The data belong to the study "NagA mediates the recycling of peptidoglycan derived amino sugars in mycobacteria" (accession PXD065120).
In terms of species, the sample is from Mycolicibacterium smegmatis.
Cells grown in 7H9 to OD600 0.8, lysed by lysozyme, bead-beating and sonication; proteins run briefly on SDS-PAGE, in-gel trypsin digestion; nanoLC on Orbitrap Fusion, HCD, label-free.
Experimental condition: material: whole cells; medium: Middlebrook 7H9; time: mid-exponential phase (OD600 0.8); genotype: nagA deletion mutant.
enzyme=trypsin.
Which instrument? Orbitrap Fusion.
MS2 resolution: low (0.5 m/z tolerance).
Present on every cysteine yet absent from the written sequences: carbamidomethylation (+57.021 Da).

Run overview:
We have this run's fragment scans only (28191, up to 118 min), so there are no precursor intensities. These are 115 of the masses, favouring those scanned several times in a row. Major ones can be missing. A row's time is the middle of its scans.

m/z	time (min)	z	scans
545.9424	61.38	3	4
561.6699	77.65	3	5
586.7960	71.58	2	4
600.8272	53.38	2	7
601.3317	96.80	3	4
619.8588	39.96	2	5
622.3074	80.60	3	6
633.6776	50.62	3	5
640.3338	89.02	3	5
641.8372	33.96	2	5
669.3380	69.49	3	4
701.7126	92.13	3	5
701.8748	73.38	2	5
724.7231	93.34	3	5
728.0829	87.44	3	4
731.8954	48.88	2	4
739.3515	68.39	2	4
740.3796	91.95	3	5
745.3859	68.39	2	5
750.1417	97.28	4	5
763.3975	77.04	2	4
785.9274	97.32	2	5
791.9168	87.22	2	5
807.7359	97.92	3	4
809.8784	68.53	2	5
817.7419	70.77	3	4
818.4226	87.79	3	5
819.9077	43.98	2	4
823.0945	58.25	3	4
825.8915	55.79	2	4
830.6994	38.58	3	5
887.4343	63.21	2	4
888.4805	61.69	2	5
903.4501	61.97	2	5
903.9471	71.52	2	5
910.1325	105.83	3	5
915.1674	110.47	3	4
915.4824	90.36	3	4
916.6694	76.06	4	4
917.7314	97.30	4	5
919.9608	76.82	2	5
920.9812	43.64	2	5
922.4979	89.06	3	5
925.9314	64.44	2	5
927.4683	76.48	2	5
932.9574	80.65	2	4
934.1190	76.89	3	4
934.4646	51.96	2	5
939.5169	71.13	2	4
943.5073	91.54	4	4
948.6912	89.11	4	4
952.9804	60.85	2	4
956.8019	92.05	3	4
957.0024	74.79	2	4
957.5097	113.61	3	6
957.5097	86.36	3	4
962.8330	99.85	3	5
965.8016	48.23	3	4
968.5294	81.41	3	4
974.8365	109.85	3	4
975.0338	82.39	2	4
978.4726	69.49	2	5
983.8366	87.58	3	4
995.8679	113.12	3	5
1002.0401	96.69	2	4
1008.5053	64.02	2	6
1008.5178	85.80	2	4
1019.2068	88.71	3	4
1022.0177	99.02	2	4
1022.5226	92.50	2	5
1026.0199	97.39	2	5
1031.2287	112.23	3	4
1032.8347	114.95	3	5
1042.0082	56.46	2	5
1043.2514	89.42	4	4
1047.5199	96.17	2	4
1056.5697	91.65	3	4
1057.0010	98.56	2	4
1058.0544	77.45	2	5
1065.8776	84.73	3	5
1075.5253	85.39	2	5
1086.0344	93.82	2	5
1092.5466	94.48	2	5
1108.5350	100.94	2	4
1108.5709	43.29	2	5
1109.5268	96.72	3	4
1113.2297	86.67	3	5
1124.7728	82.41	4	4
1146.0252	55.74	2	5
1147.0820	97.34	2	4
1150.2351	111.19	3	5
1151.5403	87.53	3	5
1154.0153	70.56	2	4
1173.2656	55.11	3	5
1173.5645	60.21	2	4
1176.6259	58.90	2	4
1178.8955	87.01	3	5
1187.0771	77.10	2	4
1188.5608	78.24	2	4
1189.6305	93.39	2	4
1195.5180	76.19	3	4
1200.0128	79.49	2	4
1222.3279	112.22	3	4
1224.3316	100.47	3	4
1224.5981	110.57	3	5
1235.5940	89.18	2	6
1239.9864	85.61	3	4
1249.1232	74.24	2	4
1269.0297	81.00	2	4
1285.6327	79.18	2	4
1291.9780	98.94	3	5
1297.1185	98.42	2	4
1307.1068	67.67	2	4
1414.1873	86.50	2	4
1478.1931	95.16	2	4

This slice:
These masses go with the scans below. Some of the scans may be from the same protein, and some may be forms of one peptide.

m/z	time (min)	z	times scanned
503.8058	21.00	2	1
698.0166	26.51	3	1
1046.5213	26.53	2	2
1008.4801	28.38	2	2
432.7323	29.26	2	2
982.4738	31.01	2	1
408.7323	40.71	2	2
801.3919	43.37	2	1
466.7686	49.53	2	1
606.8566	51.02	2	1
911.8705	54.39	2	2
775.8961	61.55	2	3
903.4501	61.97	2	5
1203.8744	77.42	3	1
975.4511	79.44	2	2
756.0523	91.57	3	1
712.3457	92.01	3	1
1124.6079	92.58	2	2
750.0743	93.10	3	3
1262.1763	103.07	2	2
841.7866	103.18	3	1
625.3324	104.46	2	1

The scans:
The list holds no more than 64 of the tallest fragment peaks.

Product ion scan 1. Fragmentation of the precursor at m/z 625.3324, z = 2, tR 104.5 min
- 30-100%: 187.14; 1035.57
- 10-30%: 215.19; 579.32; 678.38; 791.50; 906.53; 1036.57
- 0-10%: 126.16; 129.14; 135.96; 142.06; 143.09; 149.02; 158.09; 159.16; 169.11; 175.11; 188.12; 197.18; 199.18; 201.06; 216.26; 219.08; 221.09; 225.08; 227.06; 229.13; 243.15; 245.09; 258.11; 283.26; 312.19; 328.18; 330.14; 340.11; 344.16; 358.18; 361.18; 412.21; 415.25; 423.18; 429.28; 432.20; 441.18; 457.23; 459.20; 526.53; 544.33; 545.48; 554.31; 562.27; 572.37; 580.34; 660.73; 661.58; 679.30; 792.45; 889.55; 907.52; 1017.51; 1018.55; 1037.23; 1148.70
Peak annotations: 175.11 y1 +R, 361.18 y2 +W, 432.20 y3 +A, 579.32 y4 +F, 678.38 y5 +V, 791.50 y6 +L, 906.53 y7 +D, 1035.57 y8 +E, 215.19 b2 +TL, 344.16 b3 +E, 459.20 b4 +D, 415.25 y3-NH3, 562.27 y4-NH3, 1017.51 y8-H2O, 441.18 b4-H2O, 554.31 b5-H2O, 187.14 a2, 159.16 W immonium, 580.34 y4 iso1, 679.30 y5 iso1, 792.45 y6 iso1, 907.52 y7 iso1, 1036.57 y8 iso1
Proposed peptides:
* TLEDLVFAWR	99%
From: Bifunctional purine biosynthesis protein PurH (purH, I7GFE4)

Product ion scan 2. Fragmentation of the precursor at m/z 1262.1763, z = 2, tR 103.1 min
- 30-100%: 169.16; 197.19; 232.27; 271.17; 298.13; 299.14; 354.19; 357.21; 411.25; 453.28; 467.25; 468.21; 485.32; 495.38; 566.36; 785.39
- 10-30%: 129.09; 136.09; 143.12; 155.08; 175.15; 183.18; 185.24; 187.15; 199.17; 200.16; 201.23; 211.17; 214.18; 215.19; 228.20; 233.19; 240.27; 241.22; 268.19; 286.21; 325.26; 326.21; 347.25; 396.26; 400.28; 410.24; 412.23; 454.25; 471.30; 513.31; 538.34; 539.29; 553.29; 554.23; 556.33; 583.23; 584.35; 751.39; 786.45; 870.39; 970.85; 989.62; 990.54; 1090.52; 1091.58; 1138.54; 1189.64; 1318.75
Peak annotations: 175.15 y1 +R, 232.27 y2 +G, 347.25 y3 +D, 785.39 y7, 989.62 y9 +GF, 1090.52 y10 +T, 1189.64 y11 +V, 970.85 y18(2+), 215.19 b2 +TI, 286.21 b3 +A, 357.21 b4 +A, 485.32 b6 +AG, 584.35 b7 +V, 214.18 y2-H2O, 197.19 b2-H2O, 268.19 b3-H2O, 410.24 b5-H2O, 467.25 b6-H2O, 566.36 b7-H2O, 187.15 a2, 400.28 a5, 556.33 a7, 468.21 b6-H2O iso1, 786.45 y7 iso1, 990.54 y9 iso1
Proposed peptides:
* TIAAAGVPVTPVEQVTGFPEVLDGR	99%
From: Bifunctional purine biosynthesis protein PurH (purH, I7GFE4)

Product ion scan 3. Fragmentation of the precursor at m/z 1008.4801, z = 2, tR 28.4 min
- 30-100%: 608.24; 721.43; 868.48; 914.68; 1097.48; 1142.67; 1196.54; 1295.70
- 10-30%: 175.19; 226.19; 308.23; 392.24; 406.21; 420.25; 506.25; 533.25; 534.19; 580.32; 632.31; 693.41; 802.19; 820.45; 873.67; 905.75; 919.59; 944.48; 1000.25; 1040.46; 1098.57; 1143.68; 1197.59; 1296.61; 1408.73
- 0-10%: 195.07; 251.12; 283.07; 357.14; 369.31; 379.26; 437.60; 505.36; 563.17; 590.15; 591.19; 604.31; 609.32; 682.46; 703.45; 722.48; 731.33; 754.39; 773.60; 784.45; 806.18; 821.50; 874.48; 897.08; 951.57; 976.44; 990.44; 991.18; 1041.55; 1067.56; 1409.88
Peak annotations: 175.19 y1 +R, 406.21 y4 +GSS, 754.39 y7 +YGQ, 868.48 y8 +N, 1040.46 y10 +GD, 1097.48 y11 +G, 1196.54 y12 +V, 1295.70 y13 +V, 1408.73 y14 +I, 773.60 y15(2+) +H, 802.19 y16(2+) +G, 914.68 y18(2+) +PQ, 608.24 b6, 721.43 b7 +I, 820.45 b8 +V, 919.59 b9 +V, 976.44 b10 +G, 703.45 b7-H2O, 580.32 a6, 693.41 a7, 609.32 b6 iso1, 722.48 b7 iso1, 821.50 b8 iso1, 1041.55 y10 iso1, 1098.57 y11 iso1, 1197.59 y12 iso1, 1296.61 y13 iso1, 1409.88 y14 iso1
Proposed peptides:
* STPQGHIVVGGDNYGQGSSR	99%
From: Aconitate hydratase (MSMEI_1081, I7G321)

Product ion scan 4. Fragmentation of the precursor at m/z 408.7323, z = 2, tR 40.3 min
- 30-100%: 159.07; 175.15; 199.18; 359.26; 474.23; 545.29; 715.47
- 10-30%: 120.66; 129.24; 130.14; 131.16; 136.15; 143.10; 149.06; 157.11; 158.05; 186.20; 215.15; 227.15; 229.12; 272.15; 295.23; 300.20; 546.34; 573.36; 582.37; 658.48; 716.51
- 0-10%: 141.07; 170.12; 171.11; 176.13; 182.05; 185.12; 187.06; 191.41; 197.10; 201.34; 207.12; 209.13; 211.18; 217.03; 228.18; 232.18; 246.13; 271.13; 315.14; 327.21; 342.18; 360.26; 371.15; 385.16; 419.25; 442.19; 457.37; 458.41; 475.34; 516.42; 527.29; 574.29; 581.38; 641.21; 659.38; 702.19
Peak annotations: 175.15 y1 +R, 246.13 y2 +A, 359.26 y3 +L, 474.23 y4 +D, 545.29 y5 +A, 658.48 y6 +L, 715.47 y7 +G, 159.07 b2 +TG, 272.15 b3 +L, 157.11 y1-H2O, 229.12 y2-NH3, 342.18 y3-NH3, 527.29 y5-H2O, 141.07 b2-H2O, 131.16 a2, 360.26 y3 iso1, 475.34 y4 iso1, 546.34 y5 iso1, 659.38 y6 iso1, 716.51 y7 iso1
Proposed peptides:
* TGLADLAR	99%
From: Bifunctional purine biosynthesis protein PurH (purH, I7GFE4)

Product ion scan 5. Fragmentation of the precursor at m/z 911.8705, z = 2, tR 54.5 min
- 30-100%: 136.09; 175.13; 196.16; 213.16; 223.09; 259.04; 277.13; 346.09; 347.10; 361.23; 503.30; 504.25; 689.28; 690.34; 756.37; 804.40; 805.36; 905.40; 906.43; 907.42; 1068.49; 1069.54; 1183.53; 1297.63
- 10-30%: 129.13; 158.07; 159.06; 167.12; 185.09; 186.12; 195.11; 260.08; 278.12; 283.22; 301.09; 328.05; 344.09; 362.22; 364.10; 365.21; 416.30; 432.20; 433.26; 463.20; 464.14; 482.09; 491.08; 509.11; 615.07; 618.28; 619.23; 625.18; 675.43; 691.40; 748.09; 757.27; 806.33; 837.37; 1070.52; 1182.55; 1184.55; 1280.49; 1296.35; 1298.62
Peak annotations: 175.13 y1 +R, 361.23 y2 +W, 432.20 y3 +A, 503.30 y4 +A, 618.28 y5 +D, 689.28 y6 +A, 804.40 y7 +D, 905.40 y8 +T, 1068.49 y9 +Y, 1182.55 y10 +N, 277.13 b2 +EM[+15.9949], 364.10 b3 +S, 158.07 y1-NH3, 259.04 b2-H2O, 346.09 b3-H2O, 509.11 b4-H2O, 136.09 Y immonium
Proposed peptides:
* EM[+15.9949]SYNNYTDADAAWR	99%
From: Bifunctional purine biosynthesis protein PurH (purH, I7GFE4)

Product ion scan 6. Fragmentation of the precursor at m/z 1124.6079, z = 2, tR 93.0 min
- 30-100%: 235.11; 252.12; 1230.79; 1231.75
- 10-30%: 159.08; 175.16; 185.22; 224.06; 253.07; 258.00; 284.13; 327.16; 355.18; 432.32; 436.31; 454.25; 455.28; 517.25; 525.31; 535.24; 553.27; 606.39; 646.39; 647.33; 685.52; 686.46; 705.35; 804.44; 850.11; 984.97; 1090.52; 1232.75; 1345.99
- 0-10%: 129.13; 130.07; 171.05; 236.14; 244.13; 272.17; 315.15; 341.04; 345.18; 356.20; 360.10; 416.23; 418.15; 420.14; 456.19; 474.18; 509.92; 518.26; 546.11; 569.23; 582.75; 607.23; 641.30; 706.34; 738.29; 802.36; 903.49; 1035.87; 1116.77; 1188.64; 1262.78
Peak annotations: 175.16 y1 +R, 345.18 y3 +AV, 416.23 y4 +A, 685.52 y7 +GVL, 1230.79 y12, 252.12 b2 +NH, 436.31 b4 +PS, 535.24 b5 +V, 606.39 b6 +A, 705.35 b7 +V, 804.44 b8 +V, 903.49 b9 +V, 235.11 b2-NH3, 418.15 b4-H2O, 517.25 b5-H2O, 607.23 b6 iso1, 686.46 y7 iso1, 706.34 b7 iso1, 1231.75 y12 iso1
Proposed peptides:
* NHPSVAVVVDPLGYDGVLAAVR	99%
From: Bifunctional purine biosynthesis protein PurH (purH, I7GFE4)

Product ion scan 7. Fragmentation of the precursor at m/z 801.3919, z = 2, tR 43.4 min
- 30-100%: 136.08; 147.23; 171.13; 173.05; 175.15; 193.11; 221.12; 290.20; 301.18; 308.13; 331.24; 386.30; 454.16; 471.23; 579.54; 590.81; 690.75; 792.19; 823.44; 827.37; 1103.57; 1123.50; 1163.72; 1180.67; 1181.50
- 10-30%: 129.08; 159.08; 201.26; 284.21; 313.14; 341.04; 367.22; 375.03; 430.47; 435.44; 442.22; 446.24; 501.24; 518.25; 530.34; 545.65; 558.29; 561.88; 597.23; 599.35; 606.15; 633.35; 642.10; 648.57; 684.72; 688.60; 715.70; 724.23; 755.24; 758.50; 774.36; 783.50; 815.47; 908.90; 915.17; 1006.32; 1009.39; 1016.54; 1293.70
Peak annotations: 175.15 y1 +R, 471.23 y5, 558.29 y6 +S, 1016.54 y10, 1103.57 y11 +S, 386.30 b4, 783.50 y8-NH3, 129.08 a2, 774.36 a8, 792.19 parent-H2O(2+)
Proposed peptides:
* VGDNISTDEISPAGAR	90%
From: Aconitate hydratase (MSMEI_1081, I7G321)

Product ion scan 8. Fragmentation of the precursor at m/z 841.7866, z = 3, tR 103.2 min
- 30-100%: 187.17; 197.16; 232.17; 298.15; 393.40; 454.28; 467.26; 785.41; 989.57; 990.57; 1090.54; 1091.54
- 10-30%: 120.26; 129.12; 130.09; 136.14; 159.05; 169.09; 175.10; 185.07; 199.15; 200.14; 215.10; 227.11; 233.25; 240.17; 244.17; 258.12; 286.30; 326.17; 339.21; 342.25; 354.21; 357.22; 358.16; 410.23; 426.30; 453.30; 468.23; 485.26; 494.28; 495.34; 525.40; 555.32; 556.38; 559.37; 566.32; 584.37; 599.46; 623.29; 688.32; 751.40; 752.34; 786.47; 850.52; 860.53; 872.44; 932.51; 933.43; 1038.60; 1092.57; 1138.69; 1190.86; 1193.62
The same neutral mass as scan 2, at another charge and at about the same time. Shared peaks include that scan's b4, b6, b7, y1, y2, y7, y9 and y10.
Peak annotations: 175.10 y1 +R, 232.17 y2 +G, 559.37 y5 +VLD, 688.32 y6 +E, 785.41 y7 +P, 393.40 y7(2+), 932.51 y8 +F, 989.57 y9 +G, 495.34 y9(2+), 1090.54 y10 +T, 872.44 y16(2+), 286.30 b3 +TIA, 357.22 b4 +A, 485.26 b6 +AG, 584.37 b7 +V, 197.16 b2-H2O, 339.21 b4-H2O, 410.23 b5-H2O, 566.32 b7-H2O, 187.17 a2, 258.12 a3, 556.38 a7, 215.10 b2 or y2-NH3, 120.26 F immonium, 786.47 y7 iso1, 933.43 y8 iso1, 990.57 y9 iso1, 1091.54 y10 iso1
Proposed peptides:
* TIAAAGVPVTPVEQVTGFPEVLDGR	99%
From: Bifunctional purine biosynthesis protein PurH (purH, I7GFE4)

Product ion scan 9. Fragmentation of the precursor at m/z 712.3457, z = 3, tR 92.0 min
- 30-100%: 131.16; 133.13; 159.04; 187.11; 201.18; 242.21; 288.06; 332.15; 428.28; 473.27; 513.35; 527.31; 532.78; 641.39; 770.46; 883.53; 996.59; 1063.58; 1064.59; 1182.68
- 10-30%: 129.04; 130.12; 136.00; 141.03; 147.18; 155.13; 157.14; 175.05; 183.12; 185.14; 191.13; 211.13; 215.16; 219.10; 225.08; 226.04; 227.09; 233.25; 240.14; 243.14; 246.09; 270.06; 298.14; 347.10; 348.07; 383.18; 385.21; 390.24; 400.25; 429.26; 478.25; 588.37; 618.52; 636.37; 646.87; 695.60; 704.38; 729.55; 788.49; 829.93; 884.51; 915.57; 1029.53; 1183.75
Peak annotations: 147.18 y1 +K, 400.25 y3 +RP, 513.35 y4 +I, 729.55 y6 +TD, 915.57 y7 +W, 1029.53 y8 +N, 187.11 b2 +AD, 347.10 b3 +C, 129.04 y1-H2O, 130.12 y1-NH3, 383.18 y3-NH3, 159.04 W immonium
Proposed peptides:
* ADCLEFIEQNWTDIRPK	90%
From: Conserved domain protein (mbtH, Q3L893)

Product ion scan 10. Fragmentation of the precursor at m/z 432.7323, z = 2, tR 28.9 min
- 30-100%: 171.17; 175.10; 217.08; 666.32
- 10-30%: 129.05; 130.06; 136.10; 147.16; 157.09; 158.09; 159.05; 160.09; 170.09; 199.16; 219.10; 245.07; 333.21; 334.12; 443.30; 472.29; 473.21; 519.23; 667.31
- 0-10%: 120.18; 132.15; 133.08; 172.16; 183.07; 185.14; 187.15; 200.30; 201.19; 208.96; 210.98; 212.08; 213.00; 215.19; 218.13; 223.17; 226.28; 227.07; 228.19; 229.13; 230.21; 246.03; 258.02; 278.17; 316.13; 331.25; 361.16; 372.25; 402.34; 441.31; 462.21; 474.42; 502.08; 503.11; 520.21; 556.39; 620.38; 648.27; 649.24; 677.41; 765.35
Peak annotations: 175.10 y1 +R, 333.21 y3 +AS, 462.21 y4 +E, 519.23 y5 +G, 666.32 y6 +F, 765.35 y7 +V, 199.16 b2 +VV, 157.09 y1-H2O, 158.09 y1-NH3, 316.13 y3-NH3, 648.27 y6-H2O, 171.17 a2, 120.18 F immonium, 520.21 y5 iso1, 667.31 y6 iso1
Proposed peptides:
* VVFGEASR	99%
From: Conserved domain protein (mbtH, Q3L893)

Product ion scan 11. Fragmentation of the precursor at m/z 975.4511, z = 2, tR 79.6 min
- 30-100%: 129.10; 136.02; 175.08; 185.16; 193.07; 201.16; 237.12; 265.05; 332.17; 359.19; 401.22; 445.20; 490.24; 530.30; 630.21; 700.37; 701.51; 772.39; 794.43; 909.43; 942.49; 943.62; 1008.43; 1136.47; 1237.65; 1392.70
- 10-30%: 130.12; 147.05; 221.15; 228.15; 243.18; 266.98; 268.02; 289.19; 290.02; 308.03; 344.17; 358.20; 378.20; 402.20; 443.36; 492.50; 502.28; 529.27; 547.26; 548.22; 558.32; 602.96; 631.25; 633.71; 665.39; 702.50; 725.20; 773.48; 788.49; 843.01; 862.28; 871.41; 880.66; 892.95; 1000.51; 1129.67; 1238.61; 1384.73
Peak annotations: 175.08 y1 +R, 401.22 y3 +PE, 665.39 y5 +TY, 794.43 y6 +E, 909.43 y7 +D, 1008.43 y8 +V, 1136.47 y9 +Q, 1237.65 y10 +T, 1384.73 y11 +F, 185.16 b2 +LA, 332.17 b3 +M[+15.9949], 942.49 b8, 547.26 y4-NH3, 548.22 b5-H2O, 136.02 Y immonium, 402.20 y3 iso1, 1238.61 y10 iso1
Proposed peptides:
* LAM[+15.9949]FSFTQVDETYPER	99%
From: Aconitate hydratase (MSMEI_1081, I7G321)

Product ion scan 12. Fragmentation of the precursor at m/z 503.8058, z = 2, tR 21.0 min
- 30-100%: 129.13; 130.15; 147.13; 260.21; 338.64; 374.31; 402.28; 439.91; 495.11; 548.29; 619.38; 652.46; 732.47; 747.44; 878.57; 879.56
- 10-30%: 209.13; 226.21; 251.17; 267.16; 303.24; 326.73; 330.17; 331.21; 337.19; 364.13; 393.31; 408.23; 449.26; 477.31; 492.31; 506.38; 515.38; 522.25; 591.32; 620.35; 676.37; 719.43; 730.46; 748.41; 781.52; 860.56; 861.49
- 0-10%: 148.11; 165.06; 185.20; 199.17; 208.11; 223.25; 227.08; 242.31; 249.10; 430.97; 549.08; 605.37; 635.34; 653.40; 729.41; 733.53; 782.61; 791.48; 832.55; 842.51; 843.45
Peak annotations: 147.13 y1 +K, 260.21 y2 +L, 331.21 y3 +A, 402.28 y4 +A, 515.38 y5 +L, 652.46 y6 +H, 326.73 y6(2+), 781.52 y7 +E, 878.57 y8 +P, 439.91 y8(2+), 226.21 b2 +KP, 492.31 b4 +EH, 605.37 b5 +L, 303.24 b5(2+), 676.37 b6 +A, 747.44 b7 +A, 374.31 b7(2+), 860.56 b8 +L, 129.13 y1-H2O, 242.31 y2-H2O, 208.11 b2-H2O, 209.13 b2-NH3, 337.19 b3-H2O, 729.41 b7-H2O, 730.46 b7-NH3, 842.51 b8-H2O, 719.43 a7, 832.55 a8, 495.11 parent-H2O(2+), 653.40 y6 iso1, 748.41 b7 iso1, 782.61 y7 iso1, 879.56 y8 iso1
Proposed peptides:
* KPEHLAALK	99%
From: Bifunctional purine biosynthesis protein PurH (purH, I7GFE4)

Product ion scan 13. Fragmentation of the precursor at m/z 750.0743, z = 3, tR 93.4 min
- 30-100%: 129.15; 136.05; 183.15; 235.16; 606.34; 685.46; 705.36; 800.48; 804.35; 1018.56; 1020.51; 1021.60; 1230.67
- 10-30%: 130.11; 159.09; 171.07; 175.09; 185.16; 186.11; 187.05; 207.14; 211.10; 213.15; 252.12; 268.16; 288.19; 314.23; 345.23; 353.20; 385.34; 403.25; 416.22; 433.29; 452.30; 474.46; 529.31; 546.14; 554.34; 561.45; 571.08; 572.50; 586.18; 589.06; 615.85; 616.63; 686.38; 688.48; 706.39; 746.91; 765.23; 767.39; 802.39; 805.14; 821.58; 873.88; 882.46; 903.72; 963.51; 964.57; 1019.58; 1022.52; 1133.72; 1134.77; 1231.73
The same neutral mass as scan 6, at another charge and at about the same time. Recurring here: that scan's b6, b7, b8, y1, y3, y4, y7 and y12.
Peak annotations: 175.09 y1 +R, 345.23 y3 +AV, 416.22 y4 +A, 529.31 y5 +L, 685.46 y7 +GV, 800.48 y8 +D, 963.51 y9 +Y, 1020.51 y10 +G, 1133.72 y11 +L, 1230.67 y12 +P, 615.85 y12(2+), 252.12 b2 +NH, 268.16 b5(2+) +PSV, 606.34 b6 +A, 705.36 b7 +V, 353.20 b7(2+), 804.35 b8 +V, 452.30 b9(2+) +V, 1018.56 b10 +D, 136.05 Y immonium, 686.38 y7 iso1, 706.39 b7 iso1, 1019.58 b10 iso1, 1021.60 y10 iso1, 1134.77 y11 iso1, 1231.73 y12 iso1
Proposed peptides:
* NHPSVAVVVDPLGYDGVLAAVR	99%
From: Bifunctional purine biosynthesis protein PurH (purH, I7GFE4)

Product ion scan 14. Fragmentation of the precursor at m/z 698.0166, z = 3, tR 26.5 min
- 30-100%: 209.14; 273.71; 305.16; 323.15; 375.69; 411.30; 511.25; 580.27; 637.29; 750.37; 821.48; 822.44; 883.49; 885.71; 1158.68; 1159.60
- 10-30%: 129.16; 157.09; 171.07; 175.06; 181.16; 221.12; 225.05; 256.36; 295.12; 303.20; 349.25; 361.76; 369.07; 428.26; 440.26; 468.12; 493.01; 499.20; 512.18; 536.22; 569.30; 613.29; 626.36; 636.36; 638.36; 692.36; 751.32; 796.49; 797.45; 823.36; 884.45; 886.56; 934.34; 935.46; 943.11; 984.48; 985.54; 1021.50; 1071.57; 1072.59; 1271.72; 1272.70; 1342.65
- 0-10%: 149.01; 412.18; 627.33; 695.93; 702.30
Peak annotations: 303.20 y2 +RK, 440.26 y3 +H, 256.36 y4(2+) +A, 626.36 y5 +D, 349.25 y6(2+) +A, 796.49 y7 +V, 883.49 y8 +S, 984.48 y9 +T, 493.01 y9(2+), 1071.57 y10 +S, 536.22 y10(2+), 1158.68 y11 +S, 1271.72 y12 +I, 636.36 y12(2+), 1342.65 y13 +A, 885.71 y17(2+), 209.14 b2 +HA, 323.15 b3 +N, 580.27 b5 +PC, 637.29 b6 +G, 750.37 b7 +I, 375.69 b7(2+), 821.48 b8 +A, 411.30 b8(2+), 1021.50 b10 +IS, 129.16 y1-H2O, 305.16 b3-H2O, 181.16 a2, 295.12 a3, 511.25 y4 or b10(2+), 692.36 parent-H2O(3+), 627.33 y5 iso1, 638.36 b6 iso1, 751.32 b7 iso1, 822.44 b8 iso1, 884.45 y8 iso1, 985.54 y9 iso1, 1072.59 y10 iso1, 1159.60 y11 iso1, 1272.70 y12 iso1
Proposed peptides:
* HANPCGIAISSTSVADAHRK	99%
From: Bifunctional purine biosynthesis protein PurH (purH, I7GFE4)

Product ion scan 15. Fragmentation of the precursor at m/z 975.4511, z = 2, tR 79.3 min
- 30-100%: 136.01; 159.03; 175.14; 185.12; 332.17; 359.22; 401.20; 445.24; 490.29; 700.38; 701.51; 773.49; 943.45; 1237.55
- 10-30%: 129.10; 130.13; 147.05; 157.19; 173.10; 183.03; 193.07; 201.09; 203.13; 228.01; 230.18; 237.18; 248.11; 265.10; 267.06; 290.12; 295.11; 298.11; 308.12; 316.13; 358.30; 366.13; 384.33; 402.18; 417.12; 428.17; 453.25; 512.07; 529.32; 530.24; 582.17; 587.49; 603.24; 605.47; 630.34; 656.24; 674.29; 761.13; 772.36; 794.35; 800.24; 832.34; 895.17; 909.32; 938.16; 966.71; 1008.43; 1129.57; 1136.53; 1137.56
The same precursor as scan 11 and at about the same time. Recurring here: that scan's b3, y1, y3, y6, y7, y8, y9 and y10.
Peak annotations: 175.14 y1 +R, 401.20 y3 +PE, 794.35 y6 +ETY, 909.32 y7 +D, 1008.43 y8 +V, 1136.53 y9 +Q, 1237.55 y10 +T, 185.12 b2 +LA, 332.17 b3 +M[+15.9949], 157.19 a2 or y1-H2O, 966.71 parent-H2O(2+), 136.01 Y immonium, 402.18 y3 iso1
Proposed peptides:
* LAM[+15.9949]FSFTQVDETYPER	99%
From: Aconitate hydratase (MSMEI_1081, I7G321)

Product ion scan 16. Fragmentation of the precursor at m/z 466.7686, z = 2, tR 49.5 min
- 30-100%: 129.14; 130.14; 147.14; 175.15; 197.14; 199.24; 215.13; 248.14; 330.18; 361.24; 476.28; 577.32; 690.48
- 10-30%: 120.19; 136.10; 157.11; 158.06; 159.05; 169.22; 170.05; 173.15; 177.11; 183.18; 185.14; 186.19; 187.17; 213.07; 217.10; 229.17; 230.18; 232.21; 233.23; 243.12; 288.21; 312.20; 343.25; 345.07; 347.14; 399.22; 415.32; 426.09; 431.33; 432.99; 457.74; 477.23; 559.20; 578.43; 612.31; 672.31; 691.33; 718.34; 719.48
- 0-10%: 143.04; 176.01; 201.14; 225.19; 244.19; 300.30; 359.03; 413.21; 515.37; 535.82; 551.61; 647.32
Peak annotations: 147.14 y1 +K, 248.14 y2 +T, 361.24 y3 +L, 476.28 y4 +D, 577.32 y5 +T, 690.48 y6 +L, 243.12 b2 +EI, 129.14 y1-H2O, 343.25 y3-H2O, 225.19 b2-H2O, 215.13 a2, 457.74 parent-H2O(2+), 477.23 y4 iso1, 578.43 y5 iso1, 691.33 y6 iso1
Proposed peptides:
* EILTDLTK	99%
From: Aconitate hydratase (MSMEI_1081, I7G321)

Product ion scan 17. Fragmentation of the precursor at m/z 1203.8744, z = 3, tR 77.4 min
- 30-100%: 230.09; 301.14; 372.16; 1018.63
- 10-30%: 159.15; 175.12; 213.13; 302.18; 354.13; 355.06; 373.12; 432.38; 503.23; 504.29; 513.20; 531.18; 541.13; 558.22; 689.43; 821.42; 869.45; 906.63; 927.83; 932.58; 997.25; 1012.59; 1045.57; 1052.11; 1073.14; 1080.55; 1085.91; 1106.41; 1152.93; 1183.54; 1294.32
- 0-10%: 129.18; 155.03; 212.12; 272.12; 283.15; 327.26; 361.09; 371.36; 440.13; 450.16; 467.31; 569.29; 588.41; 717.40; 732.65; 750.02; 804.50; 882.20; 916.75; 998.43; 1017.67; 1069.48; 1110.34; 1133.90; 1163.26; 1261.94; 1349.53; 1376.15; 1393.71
Against scan 5, the neutral mass is about 1786.87 Da heavier. Shared peaks include scan 5's y1, y2, y3, y4, y6 and y7.
Peak annotations: 175.12 y1 +R, 361.09 y2 +W, 432.38 y3 +A, 503.23 y4 +A, 689.43 y6 +AD, 804.50 y7 +D, 1073.14 y18(2+), 1018.63 y27(3+), 230.09 b2 +DN, 301.14 b3 +A, 372.16 b4 +A, 558.22 b5 +W, 212.12 b2-H2O, 213.13 b2-NH3, 283.15 b3-H2O, 354.13 b4-H2O, 355.06 b4-NH3, 541.13 b5-NH3, 821.42 b16-H2O(2+), 159.15 W immonium, 373.12 b4 iso1, 504.29 y4 iso1
Proposed peptides:
* DNAAWPGLAQAEQLHGKEM[+15.9949]SYNNYTDADAAWR	90%
From: Bifunctional purine biosynthesis protein PurH (purH, I7GFE4)

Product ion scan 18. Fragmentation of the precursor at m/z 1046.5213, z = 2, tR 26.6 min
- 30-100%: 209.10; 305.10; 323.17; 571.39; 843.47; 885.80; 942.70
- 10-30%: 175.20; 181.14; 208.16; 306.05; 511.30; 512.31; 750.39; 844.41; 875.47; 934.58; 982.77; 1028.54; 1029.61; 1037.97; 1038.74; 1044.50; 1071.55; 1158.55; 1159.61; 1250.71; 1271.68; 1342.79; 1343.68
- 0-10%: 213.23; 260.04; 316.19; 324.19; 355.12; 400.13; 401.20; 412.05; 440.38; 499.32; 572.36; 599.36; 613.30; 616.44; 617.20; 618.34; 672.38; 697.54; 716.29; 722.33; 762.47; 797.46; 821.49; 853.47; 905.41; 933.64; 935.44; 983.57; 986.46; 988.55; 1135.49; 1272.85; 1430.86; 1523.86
Same neutral mass as scan 14, in a different charge state and at about the same time. Shared peaks include scan 14's b7, b8, y3, y10, y11, y12, y13 and y17(2+).
Peak annotations: 440.38 y3 +HRK, 511.30 y4 +A, 697.54 y6 +AD, 1071.55 y10, 1158.55 y11 +S, 1271.68 y12 +I, 1342.79 y13 +A, 885.80 y17(2+), 942.70 y18(2+) +N, 209.10 b2 +HA, 323.17 b3 +N, 750.39 b7, 821.49 b8 +A, 934.58 b9 +I, 933.64 y18-H2O(2+), 305.10 b3-H2O, 181.14 a2, 722.33 a7, 935.44 b9 iso1, 1272.85 y12 iso1
Proposed peptides:
* HANPCGIAISSTSVADAHRK	90%
From: Bifunctional purine biosynthesis protein PurH (purH, I7GFE4)

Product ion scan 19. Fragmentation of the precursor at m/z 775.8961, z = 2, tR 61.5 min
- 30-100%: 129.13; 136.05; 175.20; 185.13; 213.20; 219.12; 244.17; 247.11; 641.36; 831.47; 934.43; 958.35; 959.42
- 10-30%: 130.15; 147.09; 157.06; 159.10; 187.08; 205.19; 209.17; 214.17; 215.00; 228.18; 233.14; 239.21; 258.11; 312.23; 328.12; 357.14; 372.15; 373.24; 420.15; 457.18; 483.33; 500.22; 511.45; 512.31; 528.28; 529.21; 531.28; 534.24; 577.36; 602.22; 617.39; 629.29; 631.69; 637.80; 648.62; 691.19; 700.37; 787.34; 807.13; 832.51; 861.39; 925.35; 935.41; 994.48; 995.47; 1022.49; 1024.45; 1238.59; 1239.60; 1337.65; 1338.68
Peak annotations: 147.09 y1 +K, 244.17 y2 +P, 372.15 y3 +Q, 500.22 y4 +Q, 629.29 y5 +E, 700.37 y6 +A, 787.34 y7 +S, 934.43 y8 +F, 247.11 b2 +FV, 617.39 b5 +EQI, 129.13 y1-H2O, 483.33 y4-NH3, 219.12 a2, 935.41 y8 iso1
Proposed peptides:
* FVEQIFSAEQQPK	99%
From: Thioredoxin-like fold domain-containing protein (MSMEI_1180, I7G3A8)

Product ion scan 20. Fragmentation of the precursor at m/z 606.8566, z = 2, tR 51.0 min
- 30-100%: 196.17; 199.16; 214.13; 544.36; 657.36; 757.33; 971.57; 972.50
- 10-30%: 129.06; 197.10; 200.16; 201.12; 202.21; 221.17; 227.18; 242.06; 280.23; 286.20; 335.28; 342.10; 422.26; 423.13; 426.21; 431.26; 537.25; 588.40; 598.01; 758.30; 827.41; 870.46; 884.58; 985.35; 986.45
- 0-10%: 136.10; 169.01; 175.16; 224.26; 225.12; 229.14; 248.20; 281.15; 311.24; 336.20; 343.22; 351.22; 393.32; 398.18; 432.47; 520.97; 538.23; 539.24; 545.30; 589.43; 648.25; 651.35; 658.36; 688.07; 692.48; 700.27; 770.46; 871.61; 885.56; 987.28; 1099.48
Peak annotations: 175.16 y1 +R, 431.26 y3 +QQ, 544.36 y4 +L, 657.36 y5 +L, 770.46 y6 +L, 827.41 y7 +G, 884.58 y8 +G, 971.57 y9 +S, 242.06 b2 +QI, 286.20 y2-NH3, 224.26 b2-H2O, 311.24 b3-H2O, 426.21 b5-NH3, 539.24 b6-NH3, 651.35 b7-H2O, 214.13 a2, 598.01 parent-H2O(2+), 545.30 y4 iso1, 658.36 y5 iso1, 885.56 y8 iso1, 972.50 y9 iso1
Proposed peptides:
* QISGGLLLQQR	99%
From: Bifunctional purine biosynthesis protein PurH (purH, I7GFE4)

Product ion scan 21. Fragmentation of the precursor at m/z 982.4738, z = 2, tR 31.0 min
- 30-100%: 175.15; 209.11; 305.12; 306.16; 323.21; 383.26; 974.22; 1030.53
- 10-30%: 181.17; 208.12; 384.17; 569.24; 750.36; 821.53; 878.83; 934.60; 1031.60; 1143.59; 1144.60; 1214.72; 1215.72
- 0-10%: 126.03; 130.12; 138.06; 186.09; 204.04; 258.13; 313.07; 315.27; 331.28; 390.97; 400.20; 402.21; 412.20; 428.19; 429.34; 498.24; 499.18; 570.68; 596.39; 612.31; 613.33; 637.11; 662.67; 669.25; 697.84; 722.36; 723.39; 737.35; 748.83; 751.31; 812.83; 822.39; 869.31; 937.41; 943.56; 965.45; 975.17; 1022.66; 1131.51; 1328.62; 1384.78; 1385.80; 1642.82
Compared with scan 14, this peptide measures about 128.09 Da lighter. Shared peaks include scan 14's b2, b3 and b7. Shifted by that mass: scan 14's y2 to 175.15 (y1 here), y5 to 498.24 (y4 here), y10 to 943.56 (y9 here), y11 to 1030.53 (y10 here), y12 to 1143.59 (y11 here).
Peak annotations: 175.15 y1 +R, 383.26 y3 +AH, 498.24 y4 +D, 569.24 y5 +A, 943.56 y9, 1030.53 y10 +S, 1143.59 y11 +I, 1214.72 y12 +A, 1384.78 y14 +GI, 878.83 y17(2+) +NPC, 209.11 b2 +HA, 323.21 b3 +N, 750.36 b7, 934.60 b9 +AI, 737.35 y7-H2O, 305.12 b3-H2O, 402.21 b4-H2O, 181.17 a2, 722.36 a7, 821.53 b8 or y16(2+), 384.17 y3 iso1, 751.31 b7 iso1, 1031.60 y10 iso1, 1215.72 y12 iso1, 1385.80 y14 iso1
Proposed peptides:
* HANPCGIAISSTSVADAHR	99%
From: Bifunctional purine biosynthesis protein PurH (purH, I7GFE4)

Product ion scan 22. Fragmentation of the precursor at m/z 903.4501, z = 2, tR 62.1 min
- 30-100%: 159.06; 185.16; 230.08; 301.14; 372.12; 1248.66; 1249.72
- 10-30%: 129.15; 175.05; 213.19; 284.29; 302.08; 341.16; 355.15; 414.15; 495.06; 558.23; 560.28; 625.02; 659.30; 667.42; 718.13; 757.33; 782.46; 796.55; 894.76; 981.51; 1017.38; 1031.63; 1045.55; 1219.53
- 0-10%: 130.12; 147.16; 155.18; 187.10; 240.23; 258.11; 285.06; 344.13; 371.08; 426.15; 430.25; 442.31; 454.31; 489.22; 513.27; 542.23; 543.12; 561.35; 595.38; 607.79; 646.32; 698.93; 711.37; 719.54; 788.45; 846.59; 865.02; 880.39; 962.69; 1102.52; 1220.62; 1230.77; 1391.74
Compared with scan 17, this peptide measures about 1803.72 Da lighter. Shared peaks include scan 17's b2, b3, b4 and b5.
Peak annotations: 147.16 y1 +K, 341.16 y3 +HG, 454.31 y4 +L, 711.37 y6 +EQ, 782.46 y7 +A, 981.51 y9 +AQ, 1248.66 y12 +PGL, 625.02 y12(2+), 718.13 y13(2+) +W, 230.08 b2 +DN, 301.14 b3 +A, 372.12 b4 +A, 558.23 b5 +W, 129.15 y1-H2O, 187.10 y2-NH3, 1230.77 y12-H2O, 213.19 b2-NH3, 355.15 b4-NH3, 344.13 a4, 894.76 parent-H2O(2+), 159.06 W immonium, 1249.72 y12 iso1
Proposed peptides:
* DNAAWPGLAQAEQLHGK	99%
From: Bifunctional purine biosynthesis protein PurH (purH, I7GFE4)

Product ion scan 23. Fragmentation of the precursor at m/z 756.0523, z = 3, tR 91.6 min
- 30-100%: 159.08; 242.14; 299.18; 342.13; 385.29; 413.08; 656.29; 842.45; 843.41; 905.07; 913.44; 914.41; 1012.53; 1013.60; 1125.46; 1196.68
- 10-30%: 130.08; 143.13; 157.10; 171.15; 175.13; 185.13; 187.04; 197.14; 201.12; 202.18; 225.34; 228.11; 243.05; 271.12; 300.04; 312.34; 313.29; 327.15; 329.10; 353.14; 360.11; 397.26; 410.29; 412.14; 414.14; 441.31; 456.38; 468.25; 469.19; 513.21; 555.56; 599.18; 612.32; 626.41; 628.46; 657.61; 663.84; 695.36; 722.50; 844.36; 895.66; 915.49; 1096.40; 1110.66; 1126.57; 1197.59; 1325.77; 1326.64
Peak annotations: 175.13 y1 +R, 656.29 y6, 842.45 y8 +GE, 913.44 y9 +A, 1012.53 y10 +V, 1125.46 y11 +L, 1196.68 y12 +A, 159.08 b2 +AS, 360.11 b4 +NS, 157.10 y1-H2O, 895.66 y19-H2O(2+), 342.13 b4-H2O, 441.31 b5-H2O, 612.32 b7-NH3, 599.18 y5 or y12(2+), 1325.77 y13 or a15, 914.41 y9 iso1, 1013.60 y10 iso1, 1126.57 y11 iso1, 1197.59 y12 iso1
Proposed peptides:
* ASNSVGLGALAEALVAGEGHTEGR	90%
From: UDP-N-acetylmuramoyl-tripeptide--D-alanyl-D-alanine ligase (murF, I7FPE5)

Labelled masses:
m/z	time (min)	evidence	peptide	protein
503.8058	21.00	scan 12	KPEHLAALK	purH
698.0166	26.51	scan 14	HANPCGIAISSTSVADAHRK	purH
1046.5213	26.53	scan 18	HANPCGIAISSTSVADAHRK	purH
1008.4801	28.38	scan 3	STPQGHIVVGGDNYGQGSSR	Aconitate hydratase (I7G321)
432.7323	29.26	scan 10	VVFGEASR	mbtH
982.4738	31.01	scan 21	HANPCGIAISSTSVADAHR	purH
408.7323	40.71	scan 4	TGLADLAR	purH
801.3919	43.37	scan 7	VGDNISTDEISPAGAR	Aconitate hydratase (I7G321)
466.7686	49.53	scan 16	EILTDLTK	Aconitate hydratase (I7G321)
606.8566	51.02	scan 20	QISGGLLLQQR	purH
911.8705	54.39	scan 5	EM[+15.9949]SYNNYTDADAAWR	purH
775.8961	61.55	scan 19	FVEQIFSAEQQPK	Thioredoxin-like fold domain-containing protein (I7G3A8)
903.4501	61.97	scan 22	DNAAWPGLAQAEQLHGK	purH
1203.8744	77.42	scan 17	DNAAWPGLAQAEQLHGKEM[+15.9949]SYNNYTDADAAWR	purH
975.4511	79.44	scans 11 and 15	LAM[+15.9949]FSFTQVDETYPER	Aconitate hydratase (I7G321)
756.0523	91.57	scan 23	ASNSVGLGALAEALVAGEGHTEGR	murF
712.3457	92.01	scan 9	ADCLEFIEQNWTDIRPK	mbtH
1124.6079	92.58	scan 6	NHPSVAVVVDPLGYDGVLAAVR	purH
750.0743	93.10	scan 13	NHPSVAVVVDPLGYDGVLAAVR	purH
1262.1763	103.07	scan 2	TIAAAGVPVTPVEQVTGFPEVLDGR	purH
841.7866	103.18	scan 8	TIAAAGVPVTPVEQVTGFPEVLDGR	purH
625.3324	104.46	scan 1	TLEDLVFAWR	purH

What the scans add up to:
- Scans 1, 2, 4, 5, 6, 8, 12, 13, 14, 17, 18, 20, 21 and 22: 11 peptides of Bifunctional purine biosynthesis protein PurH (purH, I7GFE4). These scans cover residues 18-25, 43-67, 85-93, 141-162, 242-273, 288-307, 379-389 and 414-423 of its 527 residues.
- Scans 3, 7, 11, 15 and 16: 4 peptides of Aconitate hydratase (MSMEI_1081, I7G321). These scans cover residues 331-338, 480-495, 506-521 and 524-543 of its 654 residues.
- Scans 9 and 10: 2 peptides of Conserved domain protein (mbtH, Q3L893). These scans cover residues 38-62 of its 76 residues.